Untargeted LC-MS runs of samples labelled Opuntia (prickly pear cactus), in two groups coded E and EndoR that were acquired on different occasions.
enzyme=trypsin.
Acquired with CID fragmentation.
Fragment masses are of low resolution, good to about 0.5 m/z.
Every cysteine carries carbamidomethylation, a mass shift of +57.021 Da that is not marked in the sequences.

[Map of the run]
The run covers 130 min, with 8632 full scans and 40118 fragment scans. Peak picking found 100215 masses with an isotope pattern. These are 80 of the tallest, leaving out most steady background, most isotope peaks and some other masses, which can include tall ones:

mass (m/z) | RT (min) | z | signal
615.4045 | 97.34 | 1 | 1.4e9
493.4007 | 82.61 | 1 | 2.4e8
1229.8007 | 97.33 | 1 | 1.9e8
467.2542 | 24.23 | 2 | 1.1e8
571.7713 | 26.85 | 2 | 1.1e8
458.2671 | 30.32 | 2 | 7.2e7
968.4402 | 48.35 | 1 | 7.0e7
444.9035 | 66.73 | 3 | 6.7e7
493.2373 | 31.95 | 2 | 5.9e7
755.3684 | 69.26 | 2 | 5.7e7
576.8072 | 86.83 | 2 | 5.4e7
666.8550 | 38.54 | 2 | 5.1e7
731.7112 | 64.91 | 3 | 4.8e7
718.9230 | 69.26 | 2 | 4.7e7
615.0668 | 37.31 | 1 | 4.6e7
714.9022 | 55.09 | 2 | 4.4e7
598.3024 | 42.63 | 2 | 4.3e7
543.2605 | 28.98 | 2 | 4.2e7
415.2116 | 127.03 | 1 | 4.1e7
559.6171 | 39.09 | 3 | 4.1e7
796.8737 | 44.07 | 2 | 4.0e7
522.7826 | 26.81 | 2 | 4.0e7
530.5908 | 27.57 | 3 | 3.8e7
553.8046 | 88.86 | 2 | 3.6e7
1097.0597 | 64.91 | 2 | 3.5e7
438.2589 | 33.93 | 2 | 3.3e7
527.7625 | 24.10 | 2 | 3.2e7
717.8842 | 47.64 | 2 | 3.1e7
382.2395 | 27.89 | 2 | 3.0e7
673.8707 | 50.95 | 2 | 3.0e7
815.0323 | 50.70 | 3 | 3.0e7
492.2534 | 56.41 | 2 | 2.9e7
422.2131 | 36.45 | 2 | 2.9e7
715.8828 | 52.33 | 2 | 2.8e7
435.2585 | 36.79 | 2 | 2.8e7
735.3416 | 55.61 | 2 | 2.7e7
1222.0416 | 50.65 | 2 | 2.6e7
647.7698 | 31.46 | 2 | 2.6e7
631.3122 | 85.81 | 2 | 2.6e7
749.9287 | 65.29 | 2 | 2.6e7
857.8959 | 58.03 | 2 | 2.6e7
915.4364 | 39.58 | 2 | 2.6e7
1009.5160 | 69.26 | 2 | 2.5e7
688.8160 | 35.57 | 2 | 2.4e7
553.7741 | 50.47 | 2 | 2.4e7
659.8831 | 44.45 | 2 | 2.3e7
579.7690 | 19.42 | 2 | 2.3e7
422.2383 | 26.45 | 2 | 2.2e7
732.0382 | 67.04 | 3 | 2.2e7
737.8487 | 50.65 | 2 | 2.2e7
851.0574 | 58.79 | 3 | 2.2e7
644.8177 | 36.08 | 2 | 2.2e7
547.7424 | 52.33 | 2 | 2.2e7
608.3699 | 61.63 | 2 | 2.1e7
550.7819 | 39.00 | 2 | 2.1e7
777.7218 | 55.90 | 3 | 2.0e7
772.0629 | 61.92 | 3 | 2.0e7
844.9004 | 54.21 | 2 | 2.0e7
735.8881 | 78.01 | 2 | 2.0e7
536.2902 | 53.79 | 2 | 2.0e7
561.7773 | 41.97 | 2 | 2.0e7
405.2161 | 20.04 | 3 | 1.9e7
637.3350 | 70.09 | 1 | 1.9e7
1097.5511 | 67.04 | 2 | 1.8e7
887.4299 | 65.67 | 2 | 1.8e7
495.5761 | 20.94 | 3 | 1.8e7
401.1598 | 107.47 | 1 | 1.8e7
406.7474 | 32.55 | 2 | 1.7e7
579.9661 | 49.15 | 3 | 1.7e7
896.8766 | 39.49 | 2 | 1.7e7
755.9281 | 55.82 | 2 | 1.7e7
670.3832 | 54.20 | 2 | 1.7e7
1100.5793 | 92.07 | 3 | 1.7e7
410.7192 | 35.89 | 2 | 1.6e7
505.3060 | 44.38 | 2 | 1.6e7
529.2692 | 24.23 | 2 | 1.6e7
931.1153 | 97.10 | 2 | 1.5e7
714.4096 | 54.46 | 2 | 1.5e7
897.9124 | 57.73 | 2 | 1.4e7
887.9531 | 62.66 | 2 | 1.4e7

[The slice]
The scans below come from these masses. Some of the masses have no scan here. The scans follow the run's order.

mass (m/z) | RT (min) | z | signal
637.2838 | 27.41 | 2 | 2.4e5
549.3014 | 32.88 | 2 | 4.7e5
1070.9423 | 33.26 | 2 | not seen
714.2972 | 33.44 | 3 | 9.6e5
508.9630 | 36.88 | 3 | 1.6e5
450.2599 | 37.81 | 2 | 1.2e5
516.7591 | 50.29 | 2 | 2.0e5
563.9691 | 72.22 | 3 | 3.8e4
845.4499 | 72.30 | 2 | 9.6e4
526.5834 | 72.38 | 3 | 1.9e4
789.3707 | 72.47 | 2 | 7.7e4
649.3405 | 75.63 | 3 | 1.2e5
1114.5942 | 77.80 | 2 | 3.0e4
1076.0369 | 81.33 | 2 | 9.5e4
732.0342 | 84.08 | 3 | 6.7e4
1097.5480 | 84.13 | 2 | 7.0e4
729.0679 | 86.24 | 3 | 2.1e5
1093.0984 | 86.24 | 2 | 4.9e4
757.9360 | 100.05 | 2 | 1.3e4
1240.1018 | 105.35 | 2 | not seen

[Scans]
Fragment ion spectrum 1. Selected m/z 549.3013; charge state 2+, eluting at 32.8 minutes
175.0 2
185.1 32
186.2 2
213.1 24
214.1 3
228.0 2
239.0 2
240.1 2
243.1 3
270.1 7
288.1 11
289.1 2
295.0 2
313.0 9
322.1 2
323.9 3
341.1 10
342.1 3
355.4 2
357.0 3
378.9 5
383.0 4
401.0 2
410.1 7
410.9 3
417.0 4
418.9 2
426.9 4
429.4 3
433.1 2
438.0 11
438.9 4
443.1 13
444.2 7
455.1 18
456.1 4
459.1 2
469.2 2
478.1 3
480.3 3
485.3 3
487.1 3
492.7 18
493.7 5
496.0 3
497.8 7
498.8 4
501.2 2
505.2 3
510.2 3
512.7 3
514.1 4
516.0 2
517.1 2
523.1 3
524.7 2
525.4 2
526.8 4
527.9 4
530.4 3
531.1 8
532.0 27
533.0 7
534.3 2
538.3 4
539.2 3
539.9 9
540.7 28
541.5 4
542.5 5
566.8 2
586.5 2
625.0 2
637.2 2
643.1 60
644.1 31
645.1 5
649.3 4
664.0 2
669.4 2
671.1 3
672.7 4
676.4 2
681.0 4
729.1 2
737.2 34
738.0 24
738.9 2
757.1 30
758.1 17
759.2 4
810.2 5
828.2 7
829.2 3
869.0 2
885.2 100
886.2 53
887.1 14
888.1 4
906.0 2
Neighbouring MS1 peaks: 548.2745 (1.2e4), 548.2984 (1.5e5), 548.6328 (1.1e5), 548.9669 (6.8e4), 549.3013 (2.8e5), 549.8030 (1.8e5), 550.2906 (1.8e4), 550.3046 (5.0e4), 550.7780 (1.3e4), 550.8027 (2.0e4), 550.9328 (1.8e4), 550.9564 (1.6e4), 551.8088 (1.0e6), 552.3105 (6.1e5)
Peak labels:
mz,ion
175.0,y1
185.1,a2
213.1,b2
288.1,y2
313.0,a4
341.1,b4
417.0,y3
438.0,b5-NH3
438.9,b5-NH3 isotope
443.1,y8^2+
455.1,b5
456.1,b5 isotope
492.7,y9^2+
539.9,p-H2O^2+
643.1,y5
644.1,y5 isotope
757.1,y6
758.1,y6 isotope
828.2,y7
829.2,y7 isotope
885.2,y8
886.2,y8 isotope
Assignment: LVGANPEEIR
Match probability: 0.99

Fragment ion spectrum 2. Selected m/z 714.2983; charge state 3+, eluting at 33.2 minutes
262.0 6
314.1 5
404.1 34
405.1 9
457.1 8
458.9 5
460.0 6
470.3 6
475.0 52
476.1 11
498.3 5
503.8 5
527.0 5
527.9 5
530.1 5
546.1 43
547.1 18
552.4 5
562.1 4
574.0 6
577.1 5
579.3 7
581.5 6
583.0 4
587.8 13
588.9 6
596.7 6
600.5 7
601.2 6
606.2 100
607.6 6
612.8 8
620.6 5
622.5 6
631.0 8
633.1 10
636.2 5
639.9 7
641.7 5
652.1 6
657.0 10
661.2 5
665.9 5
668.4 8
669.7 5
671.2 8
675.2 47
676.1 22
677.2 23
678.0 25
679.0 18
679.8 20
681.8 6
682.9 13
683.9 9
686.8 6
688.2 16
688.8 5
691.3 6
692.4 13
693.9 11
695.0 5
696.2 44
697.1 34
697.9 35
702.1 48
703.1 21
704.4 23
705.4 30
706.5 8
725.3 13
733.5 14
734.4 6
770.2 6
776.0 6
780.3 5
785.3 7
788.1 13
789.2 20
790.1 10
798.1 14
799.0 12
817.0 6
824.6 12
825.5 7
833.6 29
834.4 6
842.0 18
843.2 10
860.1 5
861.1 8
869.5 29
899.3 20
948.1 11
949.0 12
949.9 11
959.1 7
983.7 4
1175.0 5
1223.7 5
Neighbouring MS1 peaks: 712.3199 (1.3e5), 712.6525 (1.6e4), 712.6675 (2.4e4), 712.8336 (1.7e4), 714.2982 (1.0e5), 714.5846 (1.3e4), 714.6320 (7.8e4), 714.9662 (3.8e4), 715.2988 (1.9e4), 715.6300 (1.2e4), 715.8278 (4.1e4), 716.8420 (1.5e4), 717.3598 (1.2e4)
Peak labels:
mz,ion
404.1,y3
405.1,y3 isotope
457.1,y4-H2O
458.9,b4
475.0,y4
476.1,y4 isotope
546.1,y5
547.1,y5 isotope
574.0,b5
633.1,y16^3+
671.2,y17^3+
675.2,y6
676.1,y6 isotope
677.2,b11^2+
702.1,b6
703.1,b6 isotope
733.5,b12^2+
770.2,y7-H2O
789.2,a7 or b13-H2O^2+
798.1,b13^2+
824.6,b14-H2O^2+
833.6,b14^2+
842.0,y14^2+
869.5,b15^2+
899.3,y15^2+
949.0,y16^2+
983.7,b17^2+
Assignment: EDVDDKDCSECIEAATQR
Match probability: 0.99

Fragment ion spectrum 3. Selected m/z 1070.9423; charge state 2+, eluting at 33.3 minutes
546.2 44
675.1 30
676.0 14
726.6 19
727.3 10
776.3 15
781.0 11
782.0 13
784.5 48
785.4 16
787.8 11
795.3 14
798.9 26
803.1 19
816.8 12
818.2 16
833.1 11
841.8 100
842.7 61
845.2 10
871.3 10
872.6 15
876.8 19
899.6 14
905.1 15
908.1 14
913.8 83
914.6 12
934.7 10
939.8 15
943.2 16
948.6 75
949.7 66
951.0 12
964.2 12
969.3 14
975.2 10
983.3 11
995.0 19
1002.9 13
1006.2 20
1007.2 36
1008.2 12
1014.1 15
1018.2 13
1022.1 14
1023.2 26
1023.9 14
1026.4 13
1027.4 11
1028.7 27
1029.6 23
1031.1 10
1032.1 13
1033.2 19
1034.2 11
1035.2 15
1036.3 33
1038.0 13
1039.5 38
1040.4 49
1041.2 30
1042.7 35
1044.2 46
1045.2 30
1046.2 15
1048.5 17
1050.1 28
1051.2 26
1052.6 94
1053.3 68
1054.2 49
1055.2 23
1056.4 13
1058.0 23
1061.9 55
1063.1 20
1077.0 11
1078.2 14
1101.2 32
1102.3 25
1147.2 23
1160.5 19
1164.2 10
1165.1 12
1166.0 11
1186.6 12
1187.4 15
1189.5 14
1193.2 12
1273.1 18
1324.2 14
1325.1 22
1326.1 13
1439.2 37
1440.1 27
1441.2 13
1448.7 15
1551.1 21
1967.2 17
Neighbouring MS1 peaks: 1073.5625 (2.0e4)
The same neutral mass as scan 2, in a different charge state and at about the same time. Shared peaks include scan 2's y5, y6 and y14^2+.
Peak labels:
mz,ion
546.2,y5
675.1,y6
676.0,y6 isotope
784.5,y13^2+
841.8,y14^2+
948.6,y8 or y16^2+
1061.9,p-H2O^2+
1193.2,b10
1324.2,y11
1439.2,y12
1440.1,y12 isotope
Assignment: EDVDDKDCSECIEAATQR
Match probability: 0.99

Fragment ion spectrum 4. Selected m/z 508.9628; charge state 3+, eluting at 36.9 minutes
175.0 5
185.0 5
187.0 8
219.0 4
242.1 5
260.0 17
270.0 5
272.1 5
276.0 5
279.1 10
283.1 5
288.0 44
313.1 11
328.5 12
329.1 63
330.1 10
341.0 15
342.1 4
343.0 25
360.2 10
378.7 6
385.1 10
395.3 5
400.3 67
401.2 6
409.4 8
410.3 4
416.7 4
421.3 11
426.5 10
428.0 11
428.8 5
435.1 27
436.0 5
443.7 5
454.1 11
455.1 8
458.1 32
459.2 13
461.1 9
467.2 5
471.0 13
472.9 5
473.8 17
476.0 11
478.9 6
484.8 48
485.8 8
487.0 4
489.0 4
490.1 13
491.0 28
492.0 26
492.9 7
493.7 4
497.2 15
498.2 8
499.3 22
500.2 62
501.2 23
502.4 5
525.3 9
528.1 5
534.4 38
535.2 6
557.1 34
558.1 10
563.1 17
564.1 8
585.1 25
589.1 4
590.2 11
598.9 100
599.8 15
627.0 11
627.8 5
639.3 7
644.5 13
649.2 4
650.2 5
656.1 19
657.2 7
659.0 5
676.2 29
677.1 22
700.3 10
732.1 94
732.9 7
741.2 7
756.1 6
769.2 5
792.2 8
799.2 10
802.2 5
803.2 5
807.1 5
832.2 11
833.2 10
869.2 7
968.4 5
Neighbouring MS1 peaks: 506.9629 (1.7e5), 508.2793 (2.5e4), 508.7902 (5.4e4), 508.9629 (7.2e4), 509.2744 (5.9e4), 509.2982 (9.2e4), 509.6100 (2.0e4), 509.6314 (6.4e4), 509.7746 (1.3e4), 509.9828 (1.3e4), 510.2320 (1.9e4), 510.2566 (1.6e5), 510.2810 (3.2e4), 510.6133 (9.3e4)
Peak labels:
mz,ion
175.0,y1
242.1,b2
272.1,y2
279.1,y5^2+ or b5^2+
329.1,y3
378.7,b7^2+
385.1,y7^2+
435.1,b8^2+
458.1,y4
459.2,y4 isotope
484.8,b9^2+
499.3,b4
534.4,b10^2+
557.1,y5
558.1,y5 isotope
598.9,b11^2+
656.1,y6
657.2,y6 isotope
676.2,b13^2+
968.4,b9
Assignment: LKQEGSIIVVEGPR
Match probability: 0.99

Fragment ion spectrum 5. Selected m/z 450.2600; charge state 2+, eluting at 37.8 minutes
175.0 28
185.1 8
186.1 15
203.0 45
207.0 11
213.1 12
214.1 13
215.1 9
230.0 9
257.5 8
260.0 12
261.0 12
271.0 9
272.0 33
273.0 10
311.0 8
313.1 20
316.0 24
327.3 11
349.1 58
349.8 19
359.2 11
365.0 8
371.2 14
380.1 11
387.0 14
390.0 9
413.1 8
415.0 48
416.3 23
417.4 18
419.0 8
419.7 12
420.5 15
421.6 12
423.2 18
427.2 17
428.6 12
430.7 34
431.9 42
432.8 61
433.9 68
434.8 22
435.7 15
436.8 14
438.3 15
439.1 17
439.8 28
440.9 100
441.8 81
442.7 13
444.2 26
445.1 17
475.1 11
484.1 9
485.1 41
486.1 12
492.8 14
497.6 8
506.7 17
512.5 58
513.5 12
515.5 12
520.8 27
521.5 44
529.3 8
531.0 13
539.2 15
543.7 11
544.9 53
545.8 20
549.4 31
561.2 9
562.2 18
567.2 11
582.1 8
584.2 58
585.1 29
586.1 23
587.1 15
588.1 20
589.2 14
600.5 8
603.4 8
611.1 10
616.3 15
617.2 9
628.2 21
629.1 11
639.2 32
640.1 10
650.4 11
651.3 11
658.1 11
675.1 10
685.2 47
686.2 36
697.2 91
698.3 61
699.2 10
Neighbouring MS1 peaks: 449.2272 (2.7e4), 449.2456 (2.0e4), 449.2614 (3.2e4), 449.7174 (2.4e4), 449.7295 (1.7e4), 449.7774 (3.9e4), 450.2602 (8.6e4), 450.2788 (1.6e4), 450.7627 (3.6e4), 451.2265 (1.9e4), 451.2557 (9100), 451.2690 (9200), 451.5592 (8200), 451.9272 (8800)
Peak labels:
mz,ion
175.0,y1
203.0,b2
272.0,y2
316.0,b3
349.1,y6^2+
371.2,y3
415.0,b4
440.9,p-H2O^2+
485.1,y4
486.1,y4 isotope
584.2,y5
585.1,y5 isotope
611.1,b6-NH3
628.2,b6
629.1,b6 isotope
697.2,y6
Assignment: AMIVNVPR
Match probability: 0.95

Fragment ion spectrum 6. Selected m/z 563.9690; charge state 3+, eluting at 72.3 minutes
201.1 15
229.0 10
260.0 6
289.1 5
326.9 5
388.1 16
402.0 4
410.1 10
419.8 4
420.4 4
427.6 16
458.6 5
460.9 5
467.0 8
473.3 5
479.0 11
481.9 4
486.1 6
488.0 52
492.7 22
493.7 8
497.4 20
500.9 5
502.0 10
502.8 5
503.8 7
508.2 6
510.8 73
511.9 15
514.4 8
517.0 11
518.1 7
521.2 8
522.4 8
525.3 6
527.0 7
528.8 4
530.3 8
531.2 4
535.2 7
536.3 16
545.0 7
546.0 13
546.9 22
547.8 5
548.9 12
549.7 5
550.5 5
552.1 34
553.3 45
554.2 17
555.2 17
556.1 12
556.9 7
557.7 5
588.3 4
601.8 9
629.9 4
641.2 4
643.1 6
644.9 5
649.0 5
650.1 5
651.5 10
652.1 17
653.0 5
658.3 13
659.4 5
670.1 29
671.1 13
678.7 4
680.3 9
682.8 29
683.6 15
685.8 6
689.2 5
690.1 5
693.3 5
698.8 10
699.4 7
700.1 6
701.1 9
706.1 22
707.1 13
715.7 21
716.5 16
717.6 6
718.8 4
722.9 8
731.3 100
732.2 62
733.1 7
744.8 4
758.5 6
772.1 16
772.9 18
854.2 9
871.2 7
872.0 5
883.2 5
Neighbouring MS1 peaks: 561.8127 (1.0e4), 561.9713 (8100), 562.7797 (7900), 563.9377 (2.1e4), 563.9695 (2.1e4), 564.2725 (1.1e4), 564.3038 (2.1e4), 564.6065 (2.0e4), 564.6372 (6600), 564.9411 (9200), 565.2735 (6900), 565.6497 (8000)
Peak labels:
mz,ion
289.1,y2
388.1,y3
410.1,y7^2+
492.7,b9^2+
510.8,y9^2+
517.0,y4-H2O
521.2,b10^2+
535.2,y4
652.1,b6-H2O or b12^2+
670.1,b6
671.1,b6 isotope
701.1,b13^2+
706.1,y6
707.1,y6 isotope
871.2,b8
Assignment: LNSELLSNLGNFVNR
Match probability: 0.99

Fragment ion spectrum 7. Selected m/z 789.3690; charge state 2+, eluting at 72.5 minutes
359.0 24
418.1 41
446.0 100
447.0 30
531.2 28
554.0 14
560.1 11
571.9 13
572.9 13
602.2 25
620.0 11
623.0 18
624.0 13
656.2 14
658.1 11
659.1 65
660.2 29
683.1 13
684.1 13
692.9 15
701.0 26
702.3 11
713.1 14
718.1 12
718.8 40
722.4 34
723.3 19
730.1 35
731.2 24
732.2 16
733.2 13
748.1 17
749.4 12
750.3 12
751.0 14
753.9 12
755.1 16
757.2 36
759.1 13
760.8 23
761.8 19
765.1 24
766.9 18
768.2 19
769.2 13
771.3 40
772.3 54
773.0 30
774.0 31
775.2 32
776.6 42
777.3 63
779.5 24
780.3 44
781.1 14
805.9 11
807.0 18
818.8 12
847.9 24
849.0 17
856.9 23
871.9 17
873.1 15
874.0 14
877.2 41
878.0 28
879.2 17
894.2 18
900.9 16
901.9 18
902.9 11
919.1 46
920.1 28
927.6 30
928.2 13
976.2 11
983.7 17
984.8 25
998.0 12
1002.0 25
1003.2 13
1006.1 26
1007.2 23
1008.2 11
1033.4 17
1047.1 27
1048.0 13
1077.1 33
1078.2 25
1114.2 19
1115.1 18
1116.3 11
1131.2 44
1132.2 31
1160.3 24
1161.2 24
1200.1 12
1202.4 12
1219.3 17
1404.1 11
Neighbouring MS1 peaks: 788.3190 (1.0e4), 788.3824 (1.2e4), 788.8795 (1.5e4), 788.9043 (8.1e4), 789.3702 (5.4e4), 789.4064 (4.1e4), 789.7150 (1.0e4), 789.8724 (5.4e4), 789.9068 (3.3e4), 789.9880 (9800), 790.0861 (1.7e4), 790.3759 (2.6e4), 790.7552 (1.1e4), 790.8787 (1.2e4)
Peak labels:
mz,ion
418.1,y3
531.2,y4
554.0,b6-H2O
571.9,b6
602.2,y5
659.1,y6
660.2,y6 isotope
701.0,b7
730.1,y7
780.3,p-H2O^2+
877.2,y8
878.0,y8 isotope
919.1,b9
920.1,b9 isotope
976.2,b10
1006.1,y9
1047.1,b11
1048.0,b11 isotope
1077.1,y10
1078.2,y10 isotope
1160.3,b12
Assignment: N(+0.98)GEQAAEFAGALGWR
Match probability: 0.85
Not ruled out: NGEQ(+0.98)AAEFAGALGWR 0.15
The peaks do not settle the modification site.

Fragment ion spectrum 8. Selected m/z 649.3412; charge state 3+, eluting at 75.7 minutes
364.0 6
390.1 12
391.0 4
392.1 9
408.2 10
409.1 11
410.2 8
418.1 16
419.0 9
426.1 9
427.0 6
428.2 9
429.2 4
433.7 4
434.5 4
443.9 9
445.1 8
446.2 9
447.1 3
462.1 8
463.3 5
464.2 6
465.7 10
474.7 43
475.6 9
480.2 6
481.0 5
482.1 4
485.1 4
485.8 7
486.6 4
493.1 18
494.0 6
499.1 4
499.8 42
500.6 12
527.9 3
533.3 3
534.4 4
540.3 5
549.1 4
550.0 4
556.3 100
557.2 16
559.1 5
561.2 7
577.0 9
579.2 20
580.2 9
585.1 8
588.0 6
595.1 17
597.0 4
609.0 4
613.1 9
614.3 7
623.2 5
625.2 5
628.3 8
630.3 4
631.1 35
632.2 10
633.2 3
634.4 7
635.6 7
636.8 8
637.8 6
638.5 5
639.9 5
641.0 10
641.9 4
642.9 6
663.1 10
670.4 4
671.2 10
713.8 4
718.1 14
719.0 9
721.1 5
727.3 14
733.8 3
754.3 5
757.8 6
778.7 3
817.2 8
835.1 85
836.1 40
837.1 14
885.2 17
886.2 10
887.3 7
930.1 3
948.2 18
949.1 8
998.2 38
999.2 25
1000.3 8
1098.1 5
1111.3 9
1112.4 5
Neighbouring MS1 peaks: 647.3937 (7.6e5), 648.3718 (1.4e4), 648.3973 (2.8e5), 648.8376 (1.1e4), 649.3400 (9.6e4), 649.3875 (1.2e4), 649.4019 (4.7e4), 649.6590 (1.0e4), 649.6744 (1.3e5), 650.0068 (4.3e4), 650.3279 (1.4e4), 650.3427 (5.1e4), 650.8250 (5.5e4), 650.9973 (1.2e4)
Peak labels: no ion series assigned
Assignment: no reliable match

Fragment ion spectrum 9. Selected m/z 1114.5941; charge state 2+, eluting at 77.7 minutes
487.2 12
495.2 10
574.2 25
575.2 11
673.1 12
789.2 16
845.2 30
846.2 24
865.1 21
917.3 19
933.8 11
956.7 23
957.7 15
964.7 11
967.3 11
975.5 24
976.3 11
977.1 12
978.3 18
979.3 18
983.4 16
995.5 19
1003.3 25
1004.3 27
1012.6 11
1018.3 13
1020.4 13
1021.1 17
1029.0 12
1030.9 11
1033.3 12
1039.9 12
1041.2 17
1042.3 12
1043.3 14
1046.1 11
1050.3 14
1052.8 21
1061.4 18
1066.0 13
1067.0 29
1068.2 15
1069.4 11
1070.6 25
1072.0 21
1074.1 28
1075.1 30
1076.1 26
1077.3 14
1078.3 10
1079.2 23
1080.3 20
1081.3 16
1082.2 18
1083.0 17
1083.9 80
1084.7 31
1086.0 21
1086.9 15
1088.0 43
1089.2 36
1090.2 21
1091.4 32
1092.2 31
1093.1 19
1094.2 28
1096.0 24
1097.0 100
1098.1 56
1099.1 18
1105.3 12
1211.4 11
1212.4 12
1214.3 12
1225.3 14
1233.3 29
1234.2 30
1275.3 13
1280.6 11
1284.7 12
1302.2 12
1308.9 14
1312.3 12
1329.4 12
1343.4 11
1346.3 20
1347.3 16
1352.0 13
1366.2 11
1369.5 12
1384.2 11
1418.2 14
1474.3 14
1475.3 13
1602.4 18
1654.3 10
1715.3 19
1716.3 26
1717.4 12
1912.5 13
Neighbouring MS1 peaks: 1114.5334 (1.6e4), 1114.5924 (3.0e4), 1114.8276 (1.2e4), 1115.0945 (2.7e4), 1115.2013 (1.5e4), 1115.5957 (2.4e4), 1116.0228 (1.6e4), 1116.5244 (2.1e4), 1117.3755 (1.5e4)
Peak labels:
mz,ion
487.2,y5
495.2,b5-H2O
574.2,y6
575.2,y6 isotope
673.1,y7
845.2,y9
865.1,b8-NH3
967.3,a9
978.3,b9-NH3
995.5,b9
1003.3,y11
1105.3,p-H2O^2+
1225.3,b11
1233.3,y13
1312.3,b12
1329.4,y14-NH3
Assignment: LANTILQQLDDSAGDVSGLAVK
Match probability: 0.99

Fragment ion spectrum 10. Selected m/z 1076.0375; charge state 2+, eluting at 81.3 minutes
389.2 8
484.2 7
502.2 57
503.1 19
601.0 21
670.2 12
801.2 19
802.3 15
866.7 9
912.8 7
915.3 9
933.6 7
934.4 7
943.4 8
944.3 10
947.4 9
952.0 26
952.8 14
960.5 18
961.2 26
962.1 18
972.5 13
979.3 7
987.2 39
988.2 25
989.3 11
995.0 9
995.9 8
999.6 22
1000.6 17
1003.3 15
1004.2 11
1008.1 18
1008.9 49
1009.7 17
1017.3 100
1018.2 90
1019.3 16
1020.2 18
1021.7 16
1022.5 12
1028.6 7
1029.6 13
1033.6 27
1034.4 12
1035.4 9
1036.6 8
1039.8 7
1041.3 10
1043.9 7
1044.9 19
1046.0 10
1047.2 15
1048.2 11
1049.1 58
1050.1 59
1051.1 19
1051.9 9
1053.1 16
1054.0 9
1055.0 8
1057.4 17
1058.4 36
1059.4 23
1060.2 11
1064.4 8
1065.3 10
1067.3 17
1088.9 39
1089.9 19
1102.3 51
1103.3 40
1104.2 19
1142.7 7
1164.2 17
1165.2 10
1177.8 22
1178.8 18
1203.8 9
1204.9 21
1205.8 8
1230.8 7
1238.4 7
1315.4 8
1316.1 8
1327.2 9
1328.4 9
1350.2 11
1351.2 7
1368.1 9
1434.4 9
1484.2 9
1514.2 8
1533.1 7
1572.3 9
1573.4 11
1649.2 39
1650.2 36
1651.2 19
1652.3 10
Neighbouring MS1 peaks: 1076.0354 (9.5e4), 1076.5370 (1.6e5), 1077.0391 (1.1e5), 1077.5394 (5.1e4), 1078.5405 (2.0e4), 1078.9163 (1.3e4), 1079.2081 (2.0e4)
Peak labels:
mz,ion
389.2,b3
484.2,b4-H2O
502.2,b4
503.1,b4 isotope
670.2,b6
801.2,b7
952.0,y9
952.8,y9 isotope
987.2,b8
988.2,b8 isotope
1017.3,b18^2+
1049.1,y10
1102.3,b9
1103.3,b9 isotope
1164.2,y11
1165.2,y11 isotope
1327.2,b11
1328.4,b11 isotope
1350.2,y12
1351.2,y12 isotope
1572.3,b14
1573.4,b14 isotope
Assignment: KFLLPAMWDPQSSACSTLV
Match probability: 0.99

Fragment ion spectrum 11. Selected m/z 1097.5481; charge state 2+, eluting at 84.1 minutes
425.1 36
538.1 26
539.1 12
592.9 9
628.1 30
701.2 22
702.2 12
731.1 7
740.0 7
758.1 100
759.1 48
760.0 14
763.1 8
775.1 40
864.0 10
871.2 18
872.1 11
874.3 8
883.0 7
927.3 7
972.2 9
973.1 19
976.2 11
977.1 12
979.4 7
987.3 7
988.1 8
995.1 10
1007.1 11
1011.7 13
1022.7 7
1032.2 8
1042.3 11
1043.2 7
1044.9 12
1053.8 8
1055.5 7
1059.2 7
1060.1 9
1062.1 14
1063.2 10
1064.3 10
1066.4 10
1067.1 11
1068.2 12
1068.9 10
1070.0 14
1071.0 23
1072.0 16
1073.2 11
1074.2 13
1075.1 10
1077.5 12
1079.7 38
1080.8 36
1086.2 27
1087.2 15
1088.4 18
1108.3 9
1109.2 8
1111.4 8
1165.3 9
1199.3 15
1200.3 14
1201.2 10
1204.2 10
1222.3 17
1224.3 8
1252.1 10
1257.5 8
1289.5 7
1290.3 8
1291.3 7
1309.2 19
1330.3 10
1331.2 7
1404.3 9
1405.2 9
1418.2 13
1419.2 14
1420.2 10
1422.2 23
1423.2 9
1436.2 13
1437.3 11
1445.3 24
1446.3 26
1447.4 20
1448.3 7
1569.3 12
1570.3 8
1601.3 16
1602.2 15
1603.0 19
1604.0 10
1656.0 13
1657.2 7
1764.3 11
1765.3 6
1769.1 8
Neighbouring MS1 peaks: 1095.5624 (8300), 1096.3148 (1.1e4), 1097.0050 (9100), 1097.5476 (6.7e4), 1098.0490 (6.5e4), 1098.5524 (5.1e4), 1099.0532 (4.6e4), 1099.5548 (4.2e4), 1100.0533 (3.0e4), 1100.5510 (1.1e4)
Peak labels:
mz,ion
425.1,y3
538.1,y4
539.1,y4 isotope
592.9,b6
701.2,y5
702.2,y5 isotope
731.1,b8-H2O
740.0,y6-H2O
758.1,y6
759.1,y6 isotope
864.0,b9
871.2,y7
872.1,y7 isotope
883.0,y15^2+
972.2,y8
977.1,b10-H2O
995.1,b10
1086.2,y9
1087.2,y9 isotope
1088.4,p-H2O^2+
1108.3,b11
1109.2,b11 isotope
1199.3,y10
1200.3,y10 isotope
1204.2,b12-H2O
1222.3,b12
1330.3,y11
1331.2,y11 isotope
1445.3,y12
1446.3,y12 isotope
Assignment: LSSAAYGVDMLNTIGYIYSR
Match probability: 0.99

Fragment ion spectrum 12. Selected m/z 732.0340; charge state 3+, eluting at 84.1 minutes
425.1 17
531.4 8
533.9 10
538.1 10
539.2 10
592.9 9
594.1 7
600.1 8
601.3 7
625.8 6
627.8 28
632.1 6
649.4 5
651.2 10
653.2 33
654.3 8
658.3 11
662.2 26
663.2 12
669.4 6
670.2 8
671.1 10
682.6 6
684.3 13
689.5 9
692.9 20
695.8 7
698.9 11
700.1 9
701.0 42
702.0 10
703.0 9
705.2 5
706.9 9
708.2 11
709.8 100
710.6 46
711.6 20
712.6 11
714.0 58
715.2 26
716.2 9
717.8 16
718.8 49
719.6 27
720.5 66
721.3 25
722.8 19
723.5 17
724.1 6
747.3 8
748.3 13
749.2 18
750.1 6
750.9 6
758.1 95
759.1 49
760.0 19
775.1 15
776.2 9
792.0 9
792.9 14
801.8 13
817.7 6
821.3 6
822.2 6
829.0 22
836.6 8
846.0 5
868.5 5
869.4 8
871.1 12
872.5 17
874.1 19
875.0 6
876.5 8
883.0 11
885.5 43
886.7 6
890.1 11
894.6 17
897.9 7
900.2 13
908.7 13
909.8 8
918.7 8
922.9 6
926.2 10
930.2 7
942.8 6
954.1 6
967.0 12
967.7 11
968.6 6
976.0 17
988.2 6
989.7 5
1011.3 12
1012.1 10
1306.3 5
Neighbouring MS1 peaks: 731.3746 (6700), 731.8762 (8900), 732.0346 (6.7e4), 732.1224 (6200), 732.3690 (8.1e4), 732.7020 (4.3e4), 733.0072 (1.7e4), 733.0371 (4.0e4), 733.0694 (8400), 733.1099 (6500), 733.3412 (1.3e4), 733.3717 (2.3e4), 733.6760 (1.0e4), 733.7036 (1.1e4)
The same neutral mass as scan 11, at another charge and at about the same time. Shared peaks include that scan's y3, y4, y5, y6 and y15^2+.
Peak labels:
mz,ion
425.1,y3
538.1,y4
600.1,y10^2+
632.1,b7-H2O
653.2,b13-H2O^2+
662.2,b13^2+
701.0,y5
702.0,y5 isotope
709.8,b14-H2O^2+
718.8,b14^2+
723.5,y12^2+
747.3,b15^2+
749.2,b8
750.1,b8 isotope
758.1,y6
759.1,y6 isotope
829.0,b16^2+
883.0,y15^2+
885.5,b17^2+
918.7,y16^2+
967.0,b18^2+
Assignment: LSSAAYGVDMLNTIGYIYSR
Match probability: 0.99

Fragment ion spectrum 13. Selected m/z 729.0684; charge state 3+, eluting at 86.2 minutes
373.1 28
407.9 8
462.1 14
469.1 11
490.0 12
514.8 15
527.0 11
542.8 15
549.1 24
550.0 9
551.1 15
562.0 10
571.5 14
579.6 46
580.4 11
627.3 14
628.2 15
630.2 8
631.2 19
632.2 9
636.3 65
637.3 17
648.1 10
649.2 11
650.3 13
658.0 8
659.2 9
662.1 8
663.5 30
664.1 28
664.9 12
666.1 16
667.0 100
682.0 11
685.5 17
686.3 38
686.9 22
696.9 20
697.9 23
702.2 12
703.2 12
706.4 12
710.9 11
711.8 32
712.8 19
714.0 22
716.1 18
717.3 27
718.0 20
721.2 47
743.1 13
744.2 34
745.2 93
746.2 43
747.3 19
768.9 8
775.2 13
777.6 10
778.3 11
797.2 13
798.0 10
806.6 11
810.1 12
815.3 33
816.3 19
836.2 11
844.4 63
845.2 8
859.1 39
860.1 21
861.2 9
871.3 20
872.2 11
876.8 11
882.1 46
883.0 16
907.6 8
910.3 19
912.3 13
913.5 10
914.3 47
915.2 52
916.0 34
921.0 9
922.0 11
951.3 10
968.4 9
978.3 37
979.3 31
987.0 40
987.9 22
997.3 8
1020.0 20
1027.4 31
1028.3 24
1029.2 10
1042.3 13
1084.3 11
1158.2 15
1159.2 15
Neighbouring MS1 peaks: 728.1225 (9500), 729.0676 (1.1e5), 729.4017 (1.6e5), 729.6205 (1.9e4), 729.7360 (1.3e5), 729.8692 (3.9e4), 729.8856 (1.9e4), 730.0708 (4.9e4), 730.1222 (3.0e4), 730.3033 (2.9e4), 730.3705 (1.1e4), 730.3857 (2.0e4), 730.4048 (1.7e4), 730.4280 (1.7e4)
Peak labels:
mz,ion
490.0,y4
551.1,y11^2+
579.6,y12^2+
628.2,b13^2+
631.2,b6
632.2,b6 isotope
636.3,y13^2+
648.1,y6
686.3,y14^2+
711.8,b15-H2O^2+
721.2,y15^2+ or b15^2+
744.2,b7
745.2,y7
746.2,y7 isotope
815.3,b8
816.3,b8 isotope
859.1,y8
860.1,y8 isotope
914.3,b9
951.3,y19^2+
987.0,y20^2+
1020.0,b21^2+
1027.4,b10
1028.3,b10 isotope
Assignment: IVAAYLLAVLGGNANPSADDLK
Match probability: 0.99

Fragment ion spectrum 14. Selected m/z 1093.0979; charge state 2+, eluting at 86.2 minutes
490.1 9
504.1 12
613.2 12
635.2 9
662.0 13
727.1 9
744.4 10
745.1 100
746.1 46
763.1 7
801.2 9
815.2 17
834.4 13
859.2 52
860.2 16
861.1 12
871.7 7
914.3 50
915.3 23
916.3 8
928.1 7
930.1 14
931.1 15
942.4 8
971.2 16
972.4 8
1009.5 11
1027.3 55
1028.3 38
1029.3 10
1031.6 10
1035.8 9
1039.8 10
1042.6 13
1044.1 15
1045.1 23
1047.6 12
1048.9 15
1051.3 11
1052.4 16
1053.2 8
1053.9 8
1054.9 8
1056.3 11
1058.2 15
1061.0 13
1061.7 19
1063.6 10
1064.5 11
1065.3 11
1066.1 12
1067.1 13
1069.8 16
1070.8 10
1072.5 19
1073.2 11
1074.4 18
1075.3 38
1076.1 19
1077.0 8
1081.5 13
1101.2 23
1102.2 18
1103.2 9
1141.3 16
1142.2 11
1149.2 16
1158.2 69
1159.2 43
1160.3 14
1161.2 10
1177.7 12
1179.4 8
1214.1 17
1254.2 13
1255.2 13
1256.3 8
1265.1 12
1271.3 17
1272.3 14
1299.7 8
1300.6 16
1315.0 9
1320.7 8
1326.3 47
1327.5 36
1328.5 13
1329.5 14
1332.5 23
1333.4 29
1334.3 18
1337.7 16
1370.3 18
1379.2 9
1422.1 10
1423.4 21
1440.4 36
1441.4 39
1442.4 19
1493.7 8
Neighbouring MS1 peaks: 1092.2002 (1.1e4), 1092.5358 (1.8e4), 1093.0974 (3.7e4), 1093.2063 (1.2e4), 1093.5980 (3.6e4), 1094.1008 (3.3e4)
Same neutral mass as scan 13, in a different charge state and at about the same time. The peaks in common include scan 13's b8, b9, b10, y7 and y8.
Peak labels:
mz,ion
745.1,y7
746.1,y7 isotope
815.2,b8
859.2,y8
860.2,y8 isotope
914.3,b9
915.3,b9 isotope
930.1,y9
942.4,y19-H2O^2+
1027.3,b10
1028.3,b10 isotope
1044.1,y10
1101.2,y11
1102.2,y11 isotope
1141.3,b12
1142.2,b12 isotope
1158.2,y12
1159.2,y12 isotope
1271.3,y13
1272.3,y13 isotope
1370.3,y14
1440.4,b15
1441.4,y15
1442.4,y15 isotope
Assignment: IVAAYLLAVLGGNANPSADDLK
Match probability: 0.99

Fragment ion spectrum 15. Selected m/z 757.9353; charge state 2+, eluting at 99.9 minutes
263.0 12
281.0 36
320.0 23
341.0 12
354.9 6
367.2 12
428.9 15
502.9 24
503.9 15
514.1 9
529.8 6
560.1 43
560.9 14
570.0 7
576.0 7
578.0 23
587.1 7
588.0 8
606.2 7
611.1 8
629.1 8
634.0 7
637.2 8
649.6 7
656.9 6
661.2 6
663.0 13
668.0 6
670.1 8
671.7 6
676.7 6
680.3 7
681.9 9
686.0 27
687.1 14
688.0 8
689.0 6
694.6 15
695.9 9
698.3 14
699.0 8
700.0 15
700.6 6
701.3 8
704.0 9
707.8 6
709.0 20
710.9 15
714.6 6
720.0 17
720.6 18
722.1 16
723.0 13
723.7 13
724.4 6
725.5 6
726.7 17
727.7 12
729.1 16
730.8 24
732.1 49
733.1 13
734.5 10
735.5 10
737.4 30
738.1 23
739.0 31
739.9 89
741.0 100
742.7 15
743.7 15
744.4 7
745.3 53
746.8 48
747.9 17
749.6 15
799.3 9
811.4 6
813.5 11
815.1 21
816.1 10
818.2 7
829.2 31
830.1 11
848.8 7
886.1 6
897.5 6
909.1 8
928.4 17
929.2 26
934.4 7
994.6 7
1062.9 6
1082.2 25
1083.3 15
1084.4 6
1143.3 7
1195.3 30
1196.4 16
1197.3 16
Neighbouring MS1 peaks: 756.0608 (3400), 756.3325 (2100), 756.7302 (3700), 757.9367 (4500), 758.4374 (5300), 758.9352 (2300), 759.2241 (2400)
Peak labels:
mz,ion
263.0,y2
320.0,y3
514.1,y5-H2O
570.0,b5-NH3
587.1,b5
611.1,y6-H2O
629.1,y6
686.0,y7
687.1,y7 isotope
700.0,b6
815.1,y8
816.1,y8 isotope
829.2,b7
830.1,b7 isotope
886.1,b8
928.4,y9
1195.3,b11
1196.4,b11 isotope
Assignment: IFVNILEGPVIGPF
Match probability: 0.35

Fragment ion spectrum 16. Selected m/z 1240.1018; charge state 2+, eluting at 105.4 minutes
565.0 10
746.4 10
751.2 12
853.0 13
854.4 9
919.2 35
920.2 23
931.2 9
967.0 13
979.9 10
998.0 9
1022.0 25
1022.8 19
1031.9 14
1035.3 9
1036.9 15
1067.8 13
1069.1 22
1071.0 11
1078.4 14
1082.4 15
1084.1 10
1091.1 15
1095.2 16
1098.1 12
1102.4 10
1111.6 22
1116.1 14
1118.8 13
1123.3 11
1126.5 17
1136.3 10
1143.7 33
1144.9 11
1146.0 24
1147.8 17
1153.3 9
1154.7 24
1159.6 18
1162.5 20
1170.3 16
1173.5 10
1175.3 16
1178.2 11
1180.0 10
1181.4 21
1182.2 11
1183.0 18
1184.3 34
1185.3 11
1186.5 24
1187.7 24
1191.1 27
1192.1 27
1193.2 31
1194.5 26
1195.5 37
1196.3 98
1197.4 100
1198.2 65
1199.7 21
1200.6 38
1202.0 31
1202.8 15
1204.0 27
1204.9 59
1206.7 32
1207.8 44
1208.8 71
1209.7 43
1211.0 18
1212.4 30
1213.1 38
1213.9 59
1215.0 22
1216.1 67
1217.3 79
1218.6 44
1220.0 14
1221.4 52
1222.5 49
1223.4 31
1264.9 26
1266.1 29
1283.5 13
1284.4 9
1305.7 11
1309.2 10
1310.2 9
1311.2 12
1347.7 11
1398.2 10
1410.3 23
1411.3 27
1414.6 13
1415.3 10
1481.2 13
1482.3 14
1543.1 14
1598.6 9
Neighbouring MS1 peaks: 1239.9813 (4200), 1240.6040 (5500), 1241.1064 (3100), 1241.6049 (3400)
Peak labels: no ion series assigned
Assignment: not identified

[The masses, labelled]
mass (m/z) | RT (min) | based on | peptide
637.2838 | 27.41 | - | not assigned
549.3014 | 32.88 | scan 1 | LVGANPEEIR
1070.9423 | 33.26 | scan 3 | EDVDDKDCSECIEAATQR
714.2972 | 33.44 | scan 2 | EDVDDKDCSECIEAATQR
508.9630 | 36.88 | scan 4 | LKQEGSIIVVEGPR
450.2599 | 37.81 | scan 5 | AMIVNVPR
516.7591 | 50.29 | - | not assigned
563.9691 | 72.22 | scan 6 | LNSELLSNLGNFVNR
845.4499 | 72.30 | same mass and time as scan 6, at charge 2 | LNSELLSNLGNFVNR
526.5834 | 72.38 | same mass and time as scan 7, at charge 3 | N(+0.98)GEQAAEFAGALGWR (site uncertain)
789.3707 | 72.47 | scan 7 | N(+0.98)GEQAAEFAGALGWR (site uncertain)
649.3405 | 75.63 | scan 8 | not assigned
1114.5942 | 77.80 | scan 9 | LANTILQQLDDSAGDVSGLAVK
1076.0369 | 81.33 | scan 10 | KFLLPAMWDPQSSACSTLV
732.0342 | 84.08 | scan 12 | LSSAAYGVDMLNTIGYIYSR
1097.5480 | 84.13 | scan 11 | LSSAAYGVDMLNTIGYIYSR
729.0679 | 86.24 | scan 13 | IVAAYLLAVLGGNANPSADDLK
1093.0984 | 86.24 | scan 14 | IVAAYLLAVLGGNANPSADDLK
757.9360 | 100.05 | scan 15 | IFVNILEGPVIGPF (only a guess)
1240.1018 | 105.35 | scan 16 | not assigned